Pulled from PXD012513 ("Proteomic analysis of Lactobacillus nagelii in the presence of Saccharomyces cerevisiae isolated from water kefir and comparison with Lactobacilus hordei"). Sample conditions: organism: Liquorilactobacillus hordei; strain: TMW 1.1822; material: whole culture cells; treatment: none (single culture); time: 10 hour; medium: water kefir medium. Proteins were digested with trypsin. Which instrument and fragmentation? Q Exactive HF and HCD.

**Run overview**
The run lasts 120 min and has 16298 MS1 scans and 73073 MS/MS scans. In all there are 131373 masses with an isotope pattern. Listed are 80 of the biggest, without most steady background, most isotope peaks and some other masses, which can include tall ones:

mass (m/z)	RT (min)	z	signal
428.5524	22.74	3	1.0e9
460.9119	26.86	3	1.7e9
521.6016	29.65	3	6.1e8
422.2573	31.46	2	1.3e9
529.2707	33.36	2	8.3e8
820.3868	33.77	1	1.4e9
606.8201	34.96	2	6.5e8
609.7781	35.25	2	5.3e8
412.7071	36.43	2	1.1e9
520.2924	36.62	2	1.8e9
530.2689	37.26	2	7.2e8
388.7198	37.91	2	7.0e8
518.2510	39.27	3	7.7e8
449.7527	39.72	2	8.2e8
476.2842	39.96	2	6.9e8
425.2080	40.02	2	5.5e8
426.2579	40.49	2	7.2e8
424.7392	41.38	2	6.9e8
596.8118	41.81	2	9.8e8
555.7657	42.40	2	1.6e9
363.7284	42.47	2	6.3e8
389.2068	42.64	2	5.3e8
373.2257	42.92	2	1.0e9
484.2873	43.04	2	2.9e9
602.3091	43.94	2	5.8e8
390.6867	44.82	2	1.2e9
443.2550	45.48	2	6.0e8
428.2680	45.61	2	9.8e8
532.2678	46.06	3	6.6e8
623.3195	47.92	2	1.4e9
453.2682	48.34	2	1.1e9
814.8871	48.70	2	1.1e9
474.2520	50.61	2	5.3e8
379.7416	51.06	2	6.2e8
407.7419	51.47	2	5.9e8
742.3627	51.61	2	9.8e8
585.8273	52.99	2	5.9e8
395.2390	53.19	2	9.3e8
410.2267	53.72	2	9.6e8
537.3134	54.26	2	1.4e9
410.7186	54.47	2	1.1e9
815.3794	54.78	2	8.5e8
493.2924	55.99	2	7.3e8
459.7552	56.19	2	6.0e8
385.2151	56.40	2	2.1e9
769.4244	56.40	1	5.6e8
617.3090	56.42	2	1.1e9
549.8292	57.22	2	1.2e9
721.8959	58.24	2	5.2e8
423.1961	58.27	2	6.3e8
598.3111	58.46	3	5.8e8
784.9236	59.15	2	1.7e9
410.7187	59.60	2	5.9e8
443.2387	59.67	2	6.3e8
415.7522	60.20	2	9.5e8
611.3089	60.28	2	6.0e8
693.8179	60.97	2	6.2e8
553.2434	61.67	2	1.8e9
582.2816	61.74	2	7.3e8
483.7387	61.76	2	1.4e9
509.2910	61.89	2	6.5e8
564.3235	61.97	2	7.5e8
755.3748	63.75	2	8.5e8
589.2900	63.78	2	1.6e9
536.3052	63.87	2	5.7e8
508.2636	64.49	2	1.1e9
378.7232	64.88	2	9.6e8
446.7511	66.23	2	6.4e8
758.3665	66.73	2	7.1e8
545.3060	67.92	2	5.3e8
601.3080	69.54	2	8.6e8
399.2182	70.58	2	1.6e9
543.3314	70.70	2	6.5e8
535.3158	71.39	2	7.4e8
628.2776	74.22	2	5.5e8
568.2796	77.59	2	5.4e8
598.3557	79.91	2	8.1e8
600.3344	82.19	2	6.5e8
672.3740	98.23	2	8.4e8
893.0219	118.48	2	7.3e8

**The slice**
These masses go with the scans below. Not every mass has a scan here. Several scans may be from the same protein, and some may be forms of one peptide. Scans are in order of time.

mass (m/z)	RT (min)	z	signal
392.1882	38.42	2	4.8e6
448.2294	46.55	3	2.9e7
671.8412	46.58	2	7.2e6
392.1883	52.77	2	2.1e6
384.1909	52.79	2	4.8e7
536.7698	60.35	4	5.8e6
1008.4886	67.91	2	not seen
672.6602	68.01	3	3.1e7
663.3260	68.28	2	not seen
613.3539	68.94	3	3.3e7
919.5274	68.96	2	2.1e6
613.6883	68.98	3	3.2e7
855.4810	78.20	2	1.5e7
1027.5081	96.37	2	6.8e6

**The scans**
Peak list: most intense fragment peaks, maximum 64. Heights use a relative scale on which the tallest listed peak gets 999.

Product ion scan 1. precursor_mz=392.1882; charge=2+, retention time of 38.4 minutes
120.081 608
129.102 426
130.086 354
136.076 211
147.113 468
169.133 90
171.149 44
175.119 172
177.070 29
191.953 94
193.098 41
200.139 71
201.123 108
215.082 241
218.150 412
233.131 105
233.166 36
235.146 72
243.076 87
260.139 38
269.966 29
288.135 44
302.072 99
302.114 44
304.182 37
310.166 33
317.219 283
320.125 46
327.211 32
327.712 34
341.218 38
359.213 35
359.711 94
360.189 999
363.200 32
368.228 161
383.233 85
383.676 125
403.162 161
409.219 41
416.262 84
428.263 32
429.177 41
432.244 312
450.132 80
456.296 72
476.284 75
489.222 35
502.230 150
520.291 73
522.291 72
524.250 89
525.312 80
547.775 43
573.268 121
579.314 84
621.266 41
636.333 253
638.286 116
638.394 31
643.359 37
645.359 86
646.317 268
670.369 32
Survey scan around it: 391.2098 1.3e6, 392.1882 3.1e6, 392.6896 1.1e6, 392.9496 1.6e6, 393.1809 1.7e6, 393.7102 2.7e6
Marked peaks: 147.11 y1 | 218.15 y2 | 317.22 y3 | 432.24 y4 | 579.31 y5 | 636.33 y6 | 129.10 y1-H2O | 130.09 y1-NH3 | 200.14 y2-H2O | 201.12 y2-NH3 | 288.14 b3-CH4SO | 403.16 b4-CH4SO | 502.23 b5-CH4SO | 573.27 b6-CH4SO | 177.07 a2 | 360.19 precursor-CH4SO++ | 383.68 precursor-NH3++ | 320.13 int GFD | 120.08 immonium F
Leading candidate: M[Oxidation]GFDVAK
Confidence: 99%
Other possibilities: nothing close
Source protein: Phosphate-specific transport system accessory protein PhoU (BSQ49_08555, A0A3Q8CMB7, Liquorilactobacillus hordei)

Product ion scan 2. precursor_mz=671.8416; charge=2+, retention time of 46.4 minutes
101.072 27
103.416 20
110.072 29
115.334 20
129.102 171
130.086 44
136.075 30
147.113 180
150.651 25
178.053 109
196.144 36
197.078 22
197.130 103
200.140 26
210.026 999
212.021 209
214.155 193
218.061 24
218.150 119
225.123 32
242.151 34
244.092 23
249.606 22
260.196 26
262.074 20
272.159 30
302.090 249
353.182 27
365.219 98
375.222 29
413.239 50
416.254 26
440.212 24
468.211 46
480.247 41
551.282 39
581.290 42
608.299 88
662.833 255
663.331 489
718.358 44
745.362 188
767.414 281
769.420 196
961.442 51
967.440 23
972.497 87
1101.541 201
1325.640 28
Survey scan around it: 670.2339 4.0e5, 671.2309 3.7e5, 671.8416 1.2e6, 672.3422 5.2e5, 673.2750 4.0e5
Marked peaks: 147.11 y1 | 218.15 y2 | 365.22 y3 | 480.25 y4 | 608.30 y5 | 745.36 y6 | 972.50 y8 | 1101.54 y9 | 242.15 b2 | 129.10 y1-H2O | 130.09 y1-NH3 | 200.14 y2-H2O | 225.12 b2-NH3 | 353.18 b3-H2O | 468.21 b4-NH3 | 581.29 b5-NH3 | 718.36 b6-NH3 | 961.44 b8-NH3 | 101.07 a1 | 214.16 a2 | 662.83 precursor-H2O++ | 663.33 precursor-NH3++ | 244.09 int EN | 110.07 immonium H
Leading candidate: QIENLHQDFAK
Confidence: 99%
Other possibilities: nothing close
Source protein: Phosphate-specific transport system accessory protein PhoU (BSQ49_08555, A0A3Q8CMB7, Liquorilactobacillus hordei)

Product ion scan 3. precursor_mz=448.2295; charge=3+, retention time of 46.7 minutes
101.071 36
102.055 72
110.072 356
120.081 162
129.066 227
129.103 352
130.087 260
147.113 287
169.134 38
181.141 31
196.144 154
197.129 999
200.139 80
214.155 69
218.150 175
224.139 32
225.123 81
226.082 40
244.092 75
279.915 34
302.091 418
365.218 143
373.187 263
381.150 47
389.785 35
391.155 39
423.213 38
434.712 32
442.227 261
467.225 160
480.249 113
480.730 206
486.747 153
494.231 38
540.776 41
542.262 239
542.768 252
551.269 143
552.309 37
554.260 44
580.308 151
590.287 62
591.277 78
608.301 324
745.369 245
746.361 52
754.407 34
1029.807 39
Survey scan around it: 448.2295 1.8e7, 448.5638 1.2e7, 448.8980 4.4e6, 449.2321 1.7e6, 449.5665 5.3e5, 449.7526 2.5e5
The same neutral mass as scan 2, in a different charge state and at about the same time. Recurring here: scan 2's y1, y2, y3, y4, y5 and y6.
Marked peaks: 147.11 y1 | 218.15 y2 | 365.22 y3 | 480.25 y4 | 608.30 y5 | 745.37 y6 | 373.19 y6++ | 486.75 y8++ | 551.27 y9++ | 129.10 y1-H2O | 130.09 y1-NH3 | 200.14 y2-H2O | 590.29 y5-H2O | 591.28 y5-NH3 | 542.26 y9-H2O++ | 224.14 b2-H2O | 225.12 b2-NH3 | 467.23 b4-H2O | 580.31 b5-H2O | 423.21 b7-H2O++ | 480.73 b8-H2O++ | 554.26 b9-H2O++ | 101.07 a1 | 214.16 a2 | 442.23 precursor-H2O+++ | 226.08 int EN-H2O | 244.09 int EN | 381.15 int HQD | 102.06 immonium E | 110.07 immonium H | 120.08 immonium F | 542.77 y9-H2O++ isotope
Leading candidate: QIENLHQDFAK
Confidence: 99%
Other possibilities: nothing close
Source protein: Phosphate-specific transport system accessory protein PhoU (BSQ49_08555, A0A3Q8CMB7, Liquorilactobacillus hordei)

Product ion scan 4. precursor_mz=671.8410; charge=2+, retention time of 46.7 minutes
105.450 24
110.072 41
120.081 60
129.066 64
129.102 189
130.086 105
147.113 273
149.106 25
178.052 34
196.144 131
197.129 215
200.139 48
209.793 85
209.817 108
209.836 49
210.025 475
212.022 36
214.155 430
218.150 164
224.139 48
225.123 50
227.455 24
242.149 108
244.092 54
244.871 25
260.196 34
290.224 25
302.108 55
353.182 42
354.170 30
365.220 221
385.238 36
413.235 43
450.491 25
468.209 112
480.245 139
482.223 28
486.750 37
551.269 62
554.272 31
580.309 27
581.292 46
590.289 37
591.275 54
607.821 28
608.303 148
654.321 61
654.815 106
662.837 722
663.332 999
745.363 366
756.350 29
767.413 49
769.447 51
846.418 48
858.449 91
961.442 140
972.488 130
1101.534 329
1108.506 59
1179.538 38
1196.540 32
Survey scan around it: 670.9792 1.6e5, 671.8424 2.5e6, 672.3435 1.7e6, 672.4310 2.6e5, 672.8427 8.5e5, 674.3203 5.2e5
Same neutral mass as scan 3, in a different charge state and at about the same time. Shared peaks include scan 3's y1, y2, y3, y4, y5, y6, y8++ and y9++.
Marked peaks: 147.11 y1 | 218.15 y2 | 365.22 y3 | 480.25 y4 | 608.30 y5 | 745.36 y6 | 858.45 y7 | 972.49 y8 | 486.75 y8++ | 1101.53 y9 | 551.27 y9++ | 242.15 b2 | 129.10 y1-H2O | 130.09 y1-NH3 | 200.14 y2-H2O | 590.29 y5-H2O | 591.28 y5-NH3 | 224.14 b2-H2O | 225.12 b2-NH3 | 353.18 b3-H2O | 354.17 b3-NH3 | 468.21 b4-NH3 | 580.31 b5-H2O | 581.29 b5-NH3 | 846.42 b7-NH3 | 961.44 b8-NH3 | 1108.51 b9-NH3 | 554.27 b9-H2O++ | 1179.54 b10-NH3 | 214.16 a2 | 662.84 precursor-H2O++ | 663.33 precursor-NH3++ | 244.09 int EN | 110.07 immonium H | 120.08 immonium F
Leading candidate: QIENLHQDFAK
Confidence: 99%
Other possibilities: nothing close
Source protein: Phosphate-specific transport system accessory protein PhoU (BSQ49_08555, A0A3Q8CMB7, Liquorilactobacillus hordei)

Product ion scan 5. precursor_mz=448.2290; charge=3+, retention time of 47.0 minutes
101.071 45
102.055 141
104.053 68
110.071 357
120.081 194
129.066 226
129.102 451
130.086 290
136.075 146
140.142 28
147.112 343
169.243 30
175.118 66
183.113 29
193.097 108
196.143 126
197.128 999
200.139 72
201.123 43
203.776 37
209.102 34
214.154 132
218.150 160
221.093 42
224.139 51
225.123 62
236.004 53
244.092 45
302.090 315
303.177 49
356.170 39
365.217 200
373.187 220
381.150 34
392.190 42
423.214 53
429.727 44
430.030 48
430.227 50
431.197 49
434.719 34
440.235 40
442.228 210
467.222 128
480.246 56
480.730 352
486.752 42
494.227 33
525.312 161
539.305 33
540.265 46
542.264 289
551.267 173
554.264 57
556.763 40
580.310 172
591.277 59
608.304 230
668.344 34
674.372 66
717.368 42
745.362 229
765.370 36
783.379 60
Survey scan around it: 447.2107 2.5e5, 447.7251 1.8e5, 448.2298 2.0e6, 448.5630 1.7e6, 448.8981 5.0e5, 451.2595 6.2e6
Same precursor as scan 3 and at about the same time. Shared peaks include that scan's y2, y3, y4, y5, y6, y6++, y8++ and y9++.
Marked peaks: 147.11 y1 | 218.15 y2 | 365.22 y3 | 183.11 y3++ | 480.25 y4 | 608.30 y5 | 745.36 y6 | 373.19 y6++ | 429.73 y7++ | 486.75 y8++ | 551.27 y9++ | 129.10 y1-H2O | 130.09 y1-NH3 | 200.14 y2-H2O | 201.12 y2-NH3 | 591.28 y5-NH3 | 542.26 y9-H2O++ | 224.14 b2-H2O | 225.12 b2-NH3 | 467.22 b4-H2O | 580.31 b5-H2O | 717.37 b6-H2O | 423.21 b7-H2O++ | 480.73 b8-H2O++ | 554.26 b9-H2O++ | 101.07 a1 | 214.15 a2 | 442.23 precursor-H2O+++ | 244.09 int EN | 381.15 int HQD | 102.06 immonium E | 110.07 immonium H | 120.08 immonium F
Leading candidate: QIENLHQDFAK
Confidence: 99%
Other possibilities: nothing close
Source protein: Phosphate-specific transport system accessory protein PhoU (BSQ49_08555, A0A3Q8CMB7, Liquorilactobacillus hordei)

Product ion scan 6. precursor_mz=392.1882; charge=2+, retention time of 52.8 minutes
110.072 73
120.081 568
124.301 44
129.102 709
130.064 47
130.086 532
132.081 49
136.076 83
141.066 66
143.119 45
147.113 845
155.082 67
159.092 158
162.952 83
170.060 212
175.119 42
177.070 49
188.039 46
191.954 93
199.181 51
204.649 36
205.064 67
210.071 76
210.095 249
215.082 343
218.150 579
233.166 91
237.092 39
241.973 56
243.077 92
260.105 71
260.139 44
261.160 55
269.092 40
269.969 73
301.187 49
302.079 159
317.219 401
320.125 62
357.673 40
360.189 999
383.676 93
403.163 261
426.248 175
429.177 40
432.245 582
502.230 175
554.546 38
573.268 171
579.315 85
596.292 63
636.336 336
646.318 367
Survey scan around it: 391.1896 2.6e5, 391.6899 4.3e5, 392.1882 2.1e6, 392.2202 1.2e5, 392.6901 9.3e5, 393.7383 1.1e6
Same precursor as scan 1, but 14 min later. The peaks in common include scan 1's y1, y2, y3, y4, y5 and y6.
Marked peaks: 147.11 y1 | 218.15 y2 | 317.22 y3 | 432.25 y4 | 579.32 y5 | 636.34 y6 | 205.06 b2 | 129.10 y1-H2O | 130.09 y1-NH3 | 141.07 b2-CH4SO | 403.16 b4-CH4SO | 502.23 b5-CH4SO | 573.27 b6-CH4SO | 177.07 a2 | 360.19 precursor-CH4SO++ | 383.68 precursor-NH3++ | 320.13 int GFD | 120.08 immonium F
Leading candidate: M[Oxidation]GFDVAK
Confidence: 99%
Other possibilities: nothing close
Source protein: Phosphate-specific transport system accessory protein PhoU (BSQ49_08555, A0A3Q8CMB7, Liquorilactobacillus hordei)

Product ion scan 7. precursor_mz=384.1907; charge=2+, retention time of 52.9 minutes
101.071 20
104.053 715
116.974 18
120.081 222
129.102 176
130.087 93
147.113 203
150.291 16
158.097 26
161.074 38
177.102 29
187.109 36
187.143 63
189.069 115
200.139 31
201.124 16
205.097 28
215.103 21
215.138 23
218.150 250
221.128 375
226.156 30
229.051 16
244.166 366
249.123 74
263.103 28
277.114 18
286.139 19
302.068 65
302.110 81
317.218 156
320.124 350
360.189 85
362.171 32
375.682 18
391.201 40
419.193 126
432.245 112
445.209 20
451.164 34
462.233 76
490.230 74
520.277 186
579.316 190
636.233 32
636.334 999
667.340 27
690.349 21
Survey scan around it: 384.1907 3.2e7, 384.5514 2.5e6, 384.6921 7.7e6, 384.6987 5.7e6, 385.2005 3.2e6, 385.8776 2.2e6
Compared with scan 1, the neutral mass is about 16.00 Da lighter. Recurring here: scan 1's y1, y2, y3, y4, y5 and y6.
Marked peaks: 147.11 y1 | 218.15 y2 | 317.22 y3 | 432.25 y4 | 579.32 y5 | 636.33 y6 | 189.07 b2 | 451.16 b4 | 129.10 y1-H2O | 130.09 y1-NH3 | 200.14 y2-H2O | 201.12 y2-NH3 | 161.07 a2 | 375.68 precursor-NH3++ | 177.10 int GF-CO | 187.11 int DV-CO | 205.10 int GF | 215.10 int DV | 263.10 int FD | 286.14 int DVA | 320.12 int GFD | 362.17 int FDV | 419.19 int GFDV | 104.05 immonium M | 120.08 immonium F
Leading candidate: MGFDVAK
Confidence: 99%
Other possibilities: nothing close
Source protein: Phosphate-specific transport system accessory protein PhoU (BSQ49_08555, A0A3Q8CMB7, Liquorilactobacillus hordei)

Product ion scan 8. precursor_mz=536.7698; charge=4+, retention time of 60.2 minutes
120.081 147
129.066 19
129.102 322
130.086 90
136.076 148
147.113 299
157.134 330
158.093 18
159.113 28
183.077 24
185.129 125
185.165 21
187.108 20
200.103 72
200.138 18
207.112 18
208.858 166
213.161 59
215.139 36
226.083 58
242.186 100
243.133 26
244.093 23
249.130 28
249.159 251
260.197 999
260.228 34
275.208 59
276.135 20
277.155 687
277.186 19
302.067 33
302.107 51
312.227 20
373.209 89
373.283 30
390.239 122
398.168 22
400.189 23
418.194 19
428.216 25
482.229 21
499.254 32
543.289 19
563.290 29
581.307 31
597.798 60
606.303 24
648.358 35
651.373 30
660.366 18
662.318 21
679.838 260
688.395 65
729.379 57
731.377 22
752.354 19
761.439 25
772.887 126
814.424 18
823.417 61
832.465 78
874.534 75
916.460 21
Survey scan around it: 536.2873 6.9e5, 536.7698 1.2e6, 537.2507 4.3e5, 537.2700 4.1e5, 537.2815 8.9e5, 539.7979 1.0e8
Marked peaks: 147.11 y1 | 275.21 y2 | 606.30 y10++ | 679.84 y11++ | 729.38 y12++ | 772.89 y13++ | 823.42 y14++ | 185.13 b2 | 428.22 b4 | 499.25 b5 | 129.10 y1-H2O | 130.09 y1-NH3 | 814.42 y7-H2O | 597.80 y10-NH3++ | 482.23 b5-NH3 | 157.13 a2 | 120.08 immonium F
Leading candidate: ALENATSVFQNHDEELAKK
Confidence: 99%
Other possibilities: nothing close
Source protein: Phosphate-specific transport system accessory protein PhoU (BSQ49_08555, A0A3Q8CMB7, Liquorilactobacillus hordei)

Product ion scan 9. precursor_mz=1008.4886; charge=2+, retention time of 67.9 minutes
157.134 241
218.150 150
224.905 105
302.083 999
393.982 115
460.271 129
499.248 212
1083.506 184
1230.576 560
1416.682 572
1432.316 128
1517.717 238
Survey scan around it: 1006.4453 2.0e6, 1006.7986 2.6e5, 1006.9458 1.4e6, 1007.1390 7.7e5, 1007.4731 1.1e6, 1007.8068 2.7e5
Marked peaks: 218.15 y2 | 460.27 y4 | 1083.51 y9 | 1230.58 y10 | 1416.68 y12 | 1517.72 y13 | 499.25 b5 | 157.13 a2
Leading candidate: ALENATSVFQNHDEELAK
Confidence: 90%
Other possibilities: nothing close
Source protein: Phosphate-specific transport system accessory protein PhoU (BSQ49_08555, A0A3Q8CMB7, Liquorilactobacillus hordei)

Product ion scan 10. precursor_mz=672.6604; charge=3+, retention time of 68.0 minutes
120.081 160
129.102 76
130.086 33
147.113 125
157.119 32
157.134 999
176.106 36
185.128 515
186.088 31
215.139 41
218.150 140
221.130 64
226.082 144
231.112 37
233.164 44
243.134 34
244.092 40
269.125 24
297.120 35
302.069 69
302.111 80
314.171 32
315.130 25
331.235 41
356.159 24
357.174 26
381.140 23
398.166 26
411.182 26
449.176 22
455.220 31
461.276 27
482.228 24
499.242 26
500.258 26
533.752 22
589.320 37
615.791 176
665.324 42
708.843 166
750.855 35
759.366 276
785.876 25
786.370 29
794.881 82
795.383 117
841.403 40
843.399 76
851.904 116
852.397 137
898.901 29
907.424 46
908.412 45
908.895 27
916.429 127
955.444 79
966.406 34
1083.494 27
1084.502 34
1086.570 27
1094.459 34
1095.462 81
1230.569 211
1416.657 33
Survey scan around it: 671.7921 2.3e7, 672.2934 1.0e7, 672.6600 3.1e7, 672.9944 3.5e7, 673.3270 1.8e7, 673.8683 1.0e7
The same neutral mass as scan 9, in a different charge state and at about the same time. The peaks in common include scan 9's b5, y2, y9, y10 and y12.
Marked peaks: 147.11 y1 | 218.15 y2 | 331.24 y3 | 589.32 y5 | 841.40 y7 | 955.44 y8 | 1083.49 y9 | 1230.57 y10 | 615.79 y10++ | 665.32 y11++ | 1416.66 y12 | 708.84 y12++ | 759.37 y13++ | 794.88 y14++ | 851.90 y15++ | 916.43 y16++ | 185.13 b2 | 314.17 b3 | 499.24 b5 | 129.10 y1-H2O | 130.09 y1-NH3 | 533.75 y9-NH3++ | 750.86 y13-NH3++ | 785.88 y14-H2O++ | 786.37 y14-NH3++ | 843.40 y15-NH3++ | 907.42 y16-H2O++ | 411.18 b4-NH3 | 482.23 b5-NH3 | 157.13 a2 | 186.09 int NA | 215.14 int LE-CO | 226.08 int EN-H2O | 243.13 int LE | 244.09 int EN | 297.12 int ENA-H2O | 315.13 int ENA | 357.17 int LEN | 120.08 immonium F | 795.38 y14++ isotope | 1084.50 y9 isotope
Leading candidate: ALENATSVFQNHDEELAK
Confidence: 99%
Other possibilities: nothing close
Source protein: Phosphate-specific transport system accessory protein PhoU (BSQ49_08555, A0A3Q8CMB7, Liquorilactobacillus hordei)

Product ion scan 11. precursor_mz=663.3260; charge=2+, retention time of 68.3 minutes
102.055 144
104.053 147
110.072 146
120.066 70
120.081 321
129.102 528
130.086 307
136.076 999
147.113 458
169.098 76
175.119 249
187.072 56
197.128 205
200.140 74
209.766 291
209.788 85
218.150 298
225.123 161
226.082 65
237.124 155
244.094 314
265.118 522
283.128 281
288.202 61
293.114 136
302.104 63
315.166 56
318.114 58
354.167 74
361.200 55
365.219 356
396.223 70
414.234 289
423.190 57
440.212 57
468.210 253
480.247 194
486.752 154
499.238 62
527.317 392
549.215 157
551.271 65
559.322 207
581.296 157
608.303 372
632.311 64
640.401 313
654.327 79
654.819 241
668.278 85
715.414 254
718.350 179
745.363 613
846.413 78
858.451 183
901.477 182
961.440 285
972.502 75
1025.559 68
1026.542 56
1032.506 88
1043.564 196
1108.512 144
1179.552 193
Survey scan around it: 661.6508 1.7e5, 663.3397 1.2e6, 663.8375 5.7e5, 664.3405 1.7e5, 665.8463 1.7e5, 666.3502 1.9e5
Relative to scan 5, the neutral mass is about 17.03 Da lighter. The peaks in common include that scan's y1, y2, y3, y4, y5, y6, y8++ and y9++.
Marked peaks: 147.11 y1 | 218.15 y2 | 365.22 y3 | 480.25 y4 | 608.30 y5 | 745.36 y6 | 858.45 y7 | 972.50 y8 | 486.75 y8++ | 551.27 y9++ | 225.12 b2 | 354.17 b3 | 468.21 b4 | 581.30 b5 | 718.35 b6 | 846.41 b7 | 961.44 b8 | 1108.51 b9 | 1179.55 b10 | 129.10 y1-H2O | 130.09 y1-NH3 | 200.14 y2-H2O | 197.13 a2 | 440.21 a4 | 654.33 precursor-H2O++ | 654.82 precursor-NH3++ | 226.08 int EN-H2O | 244.09 int EN | 102.06 immonium E | 110.07 immonium H | 120.08 immonium F
Leading candidate: [Gln->pyro-Glu]-QIENLHQDFAK
Confidence: 99%
Other possibilities: nothing close
Source protein: Phosphate-specific transport system accessory protein PhoU (BSQ49_08555, A0A3Q8CMB7, Liquorilactobacillus hordei)

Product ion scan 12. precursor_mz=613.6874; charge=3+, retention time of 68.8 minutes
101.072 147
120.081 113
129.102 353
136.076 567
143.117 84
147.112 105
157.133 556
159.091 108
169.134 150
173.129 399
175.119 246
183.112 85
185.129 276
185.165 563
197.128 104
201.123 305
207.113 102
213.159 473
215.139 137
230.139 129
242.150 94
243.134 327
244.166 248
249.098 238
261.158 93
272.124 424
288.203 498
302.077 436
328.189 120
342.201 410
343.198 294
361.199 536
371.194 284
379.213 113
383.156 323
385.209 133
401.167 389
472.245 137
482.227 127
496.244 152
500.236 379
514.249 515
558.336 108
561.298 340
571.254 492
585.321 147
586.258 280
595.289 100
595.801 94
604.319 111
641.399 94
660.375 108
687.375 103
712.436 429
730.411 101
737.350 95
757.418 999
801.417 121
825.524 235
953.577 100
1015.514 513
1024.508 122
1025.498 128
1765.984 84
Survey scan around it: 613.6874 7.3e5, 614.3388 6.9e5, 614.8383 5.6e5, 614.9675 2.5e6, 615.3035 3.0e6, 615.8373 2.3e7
Marked peaks: 175.12 y1 | 288.20 y2 | 561.30 y5 | 660.38 y6 | 757.42 y7 | 379.21 y7++ | 641.40 b6 | 712.44 b7 | 825.52 b8 | 953.58 b9 | 101.07 immonium Q
Leading candidate: KTAQVIALQQPVASDLR via the M+1 peak
Confidence: 98%
Other possibilities: nothing close
Source protein: Phosphate-specific transport system accessory protein PhoU (BSQ49_08555, A0A3Q8CMB7, Liquorilactobacillus hordei)

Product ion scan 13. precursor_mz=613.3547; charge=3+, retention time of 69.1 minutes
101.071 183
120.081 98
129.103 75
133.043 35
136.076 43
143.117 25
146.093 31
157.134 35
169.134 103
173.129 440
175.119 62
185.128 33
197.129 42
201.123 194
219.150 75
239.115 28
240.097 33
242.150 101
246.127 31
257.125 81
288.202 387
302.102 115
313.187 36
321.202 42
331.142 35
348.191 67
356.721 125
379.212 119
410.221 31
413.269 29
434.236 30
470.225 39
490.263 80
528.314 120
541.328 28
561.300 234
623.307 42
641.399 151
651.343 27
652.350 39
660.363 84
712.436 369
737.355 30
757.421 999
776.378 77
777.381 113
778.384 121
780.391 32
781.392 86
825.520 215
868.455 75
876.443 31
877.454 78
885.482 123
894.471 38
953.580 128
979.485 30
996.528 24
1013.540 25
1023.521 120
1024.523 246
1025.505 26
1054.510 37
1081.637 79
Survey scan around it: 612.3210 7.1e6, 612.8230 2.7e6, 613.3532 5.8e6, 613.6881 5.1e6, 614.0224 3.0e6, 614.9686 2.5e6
Marked peaks: 175.12 y1 | 288.20 y2 | 490.26 y4 | 561.30 y5 | 660.36 y6 | 757.42 y7 | 379.21 y7++ | 885.48 y8 | 1013.54 y9 | 528.31 b5 | 641.40 b6 | 321.20 b6++ | 712.44 b7 | 356.72 b7++ | 825.52 b8 | 953.58 b9 | 1081.64 b10 | 541.33 b10++ | 868.46 y8-NH3 | 434.24 y8-H2O++ | 157.13 int IA-CO | 169.13 int PV-CO | 185.13 int IA | 197.13 int PV | 242.15 int LQ | 257.13 int QQ | 313.19 int ALQ | 470.23 int PVASD | 101.07 immonium Q
Leading candidate: KTAQVIALQQPVASDLR
Confidence: 99%
Other possibilities: nothing close
Source protein: Phosphate-specific transport system accessory protein PhoU (BSQ49_08555, A0A3Q8CMB7, Liquorilactobacillus hordei)

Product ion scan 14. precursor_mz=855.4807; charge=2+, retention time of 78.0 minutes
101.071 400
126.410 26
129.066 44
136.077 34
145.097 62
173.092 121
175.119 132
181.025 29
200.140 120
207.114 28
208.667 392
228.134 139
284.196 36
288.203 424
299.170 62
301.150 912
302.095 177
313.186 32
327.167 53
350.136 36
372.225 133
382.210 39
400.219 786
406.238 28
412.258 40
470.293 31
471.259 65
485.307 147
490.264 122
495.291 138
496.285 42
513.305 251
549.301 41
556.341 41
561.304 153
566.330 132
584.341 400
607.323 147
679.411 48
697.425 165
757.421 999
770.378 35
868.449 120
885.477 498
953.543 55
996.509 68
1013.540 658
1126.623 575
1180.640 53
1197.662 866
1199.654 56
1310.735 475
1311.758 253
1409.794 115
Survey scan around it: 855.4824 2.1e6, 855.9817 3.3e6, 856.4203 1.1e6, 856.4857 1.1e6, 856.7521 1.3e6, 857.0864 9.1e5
Relative to scan 13, this peptide measures about 128.10 Da lighter. Shared peaks include that scan's y1, y2, y4, y5, y7, y8 and y9. Shifted by that mass: scan 13's b5 to 400.22 (b4 here), b6 to 513.31 (b5 here), b7 to 584.34 (b6 here), b8 to 697.43 (b7 here), b10 to 953.54 (b9 here).
Marked peaks: 175.12 y1 | 288.20 y2 | 490.26 y4 | 561.30 y5 | 757.42 y7 | 885.48 y8 | 1013.54 y9 | 1126.62 y10 | 1197.66 y11 | 1310.74 y12 | 173.09 b2 | 301.15 b3 | 400.22 b4 | 513.31 b5 | 584.34 b6 | 697.43 b7 | 953.54 b9 | 868.45 y8-NH3 | 996.51 y9-NH3 | 1180.64 y11-NH3 | 382.21 b4-H2O | 495.29 b5-H2O | 566.33 b6-H2O | 679.41 b7-H2O | 145.10 a2 | 372.23 a4 | 485.31 a5 | 556.34 a6 | 200.14 int QV-CO | 228.13 int QV | 284.20 int VIA | 299.17 int AQV | 313.19 int ALQ | 412.26 int AQVI | 101.07 immonium Q
Leading candidate: TAQVIALQQPVASDLR
Confidence: 99%
Other possibilities: nothing close
Source protein: Phosphate-specific transport system accessory protein PhoU (BSQ49_08555, A0A3Q8CMB7, Liquorilactobacillus hordei)

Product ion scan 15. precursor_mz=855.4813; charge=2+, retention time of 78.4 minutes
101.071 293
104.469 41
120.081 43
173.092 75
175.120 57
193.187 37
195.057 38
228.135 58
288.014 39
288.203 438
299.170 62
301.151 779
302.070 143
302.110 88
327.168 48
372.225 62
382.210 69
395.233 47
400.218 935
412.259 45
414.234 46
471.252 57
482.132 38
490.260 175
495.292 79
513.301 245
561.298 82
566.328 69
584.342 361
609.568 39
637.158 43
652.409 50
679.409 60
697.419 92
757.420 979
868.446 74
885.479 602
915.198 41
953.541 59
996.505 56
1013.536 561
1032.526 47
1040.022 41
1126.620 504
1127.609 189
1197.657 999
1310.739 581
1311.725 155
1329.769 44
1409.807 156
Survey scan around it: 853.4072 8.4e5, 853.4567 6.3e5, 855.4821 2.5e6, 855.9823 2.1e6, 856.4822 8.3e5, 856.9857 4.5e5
The same precursor as scan 14 and at about the same time. Shared peaks include that scan's y4, y5, y7, y8, y9, y10, y11 and y12.
Marked peaks: 175.12 y1 | 288.20 y2 | 490.26 y4 | 561.30 y5 | 757.42 y7 | 885.48 y8 | 1013.54 y9 | 1126.62 y10 | 1197.66 y11 | 1310.74 y12 | 1409.81 y13 | 173.09 b2 | 301.15 b3 | 400.22 b4 | 513.30 b5 | 584.34 b6 | 697.42 b7 | 953.54 b9 | 868.45 y8-NH3 | 996.51 y9-NH3 | 382.21 b4-H2O | 495.29 b5-H2O | 566.33 b6-H2O | 679.41 b7-H2O | 372.23 a4 | 228.14 int QV | 299.17 int AQV | 101.07 immonium Q
Leading candidate: TAQVIALQQPVASDLR
Confidence: 99%
Other possibilities: nothing close
Source protein: Phosphate-specific transport system accessory protein PhoU (BSQ49_08555, A0A3Q8CMB7, Liquorilactobacillus hordei)

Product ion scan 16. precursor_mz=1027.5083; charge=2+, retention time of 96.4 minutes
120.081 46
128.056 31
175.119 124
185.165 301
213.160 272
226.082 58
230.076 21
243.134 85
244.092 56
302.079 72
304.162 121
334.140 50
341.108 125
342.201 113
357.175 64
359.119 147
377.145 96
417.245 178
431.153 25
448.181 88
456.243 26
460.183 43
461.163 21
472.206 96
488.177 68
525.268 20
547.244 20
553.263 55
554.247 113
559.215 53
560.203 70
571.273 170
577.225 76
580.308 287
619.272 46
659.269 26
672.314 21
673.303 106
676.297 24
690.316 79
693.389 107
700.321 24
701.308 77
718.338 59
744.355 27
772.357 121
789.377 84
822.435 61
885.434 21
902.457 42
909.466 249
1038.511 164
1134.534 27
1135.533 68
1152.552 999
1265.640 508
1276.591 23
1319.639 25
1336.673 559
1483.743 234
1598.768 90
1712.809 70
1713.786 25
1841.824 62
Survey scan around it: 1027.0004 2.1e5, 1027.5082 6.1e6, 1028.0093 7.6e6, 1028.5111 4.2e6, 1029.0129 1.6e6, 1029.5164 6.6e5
Marked peaks: 175.12 y1 | 304.16 y2 | 417.25 y3 | 580.31 y4 | 693.39 y5 | 822.44 y6 | 909.47 y7 | 1038.51 y8 | 1152.55 y9 | 1265.64 y10 | 1336.67 y11 | 1483.74 y12 | 1598.77 y13 | 1712.81 y14 | 213.16 b2 | 342.20 b3 | 456.24 b4 | 571.27 b5 | 718.34 b6 | 789.38 b7 | 902.46 b8 | 1134.53 y9-H2O | 1135.53 y9-NH3 | 1319.64 y11-NH3 | 553.26 b5-H2O | 554.25 b5-NH3 | 701.31 b6-NH3 | 772.36 b7-NH3 | 885.43 b8-NH3 | 185.17 a2 | 226.08 int EN-H2O | 230.08 int ND | 243.13 int LE | 244.09 int EN | 334.14 int DFA | 341.11 int END-H2O | 357.18 int LEN | 359.12 int END | 377.15 int NDF | 448.18 int NDFA | 472.21 int LEND | 120.08 immonium F
Leading candidate: VLENDFAINESEIYLER
Confidence: 99%
Other possibilities: nothing close
Source protein: Phosphate-specific transport system accessory protein PhoU (BSQ49_08555, A0A3Q8CMB7, Liquorilactobacillus hordei)

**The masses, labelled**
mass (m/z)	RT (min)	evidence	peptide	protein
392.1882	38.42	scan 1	M[Oxidation]GFDVAK	Phosphate-specific transport system accessory protein PhoU (A0A3Q8CMB7)
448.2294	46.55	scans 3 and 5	QIENLHQDFAK	Phosphate-specific transport system accessory protein PhoU (A0A3Q8CMB7)
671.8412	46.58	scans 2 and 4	QIENLHQDFAK	Phosphate-specific transport system accessory protein PhoU (A0A3Q8CMB7)
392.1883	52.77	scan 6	M[Oxidation]GFDVAK	Phosphate-specific transport system accessory protein PhoU (A0A3Q8CMB7)
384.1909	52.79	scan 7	MGFDVAK	Phosphate-specific transport system accessory protein PhoU (A0A3Q8CMB7)
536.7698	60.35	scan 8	ALENATSVFQNHDEELAKK	Phosphate-specific transport system accessory protein PhoU (A0A3Q8CMB7)
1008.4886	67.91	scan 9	ALENATSVFQNHDEELAK	Phosphate-specific transport system accessory protein PhoU (A0A3Q8CMB7)
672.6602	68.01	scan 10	ALENATSVFQNHDEELAK	Phosphate-specific transport system accessory protein PhoU (A0A3Q8CMB7)
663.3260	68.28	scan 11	[Gln->pyro-Glu]-QIENLHQDFAK	Phosphate-specific transport system accessory protein PhoU (A0A3Q8CMB7)
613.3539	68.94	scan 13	KTAQVIALQQPVASDLR	Phosphate-specific transport system accessory protein PhoU (A0A3Q8CMB7)
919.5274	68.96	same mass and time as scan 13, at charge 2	KTAQVIALQQPVASDLR	Phosphate-specific transport system accessory protein PhoU (A0A3Q8CMB7)
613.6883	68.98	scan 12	KTAQVIALQQPVASDLR via the M+1 peak	Phosphate-specific transport system accessory protein PhoU (A0A3Q8CMB7)
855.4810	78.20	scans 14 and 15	TAQVIALQQPVASDLR	Phosphate-specific transport system accessory protein PhoU (A0A3Q8CMB7)
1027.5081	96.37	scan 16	VLENDFAINESEIYLER	Phosphate-specific transport system accessory protein PhoU (A0A3Q8CMB7)

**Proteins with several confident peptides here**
- Scans 1, 2, 3, 4, 5, 6, 7, 8, 9, 10, 11, 12, 13, 14, 15 and 16: 7 peptides of Phosphate-specific transport system accessory protein PhoU (BSQ49_08555, A0A3Q8CMB7, Liquorilactobacillus hordei). These scans cover residues 8-78 of its 225 residues.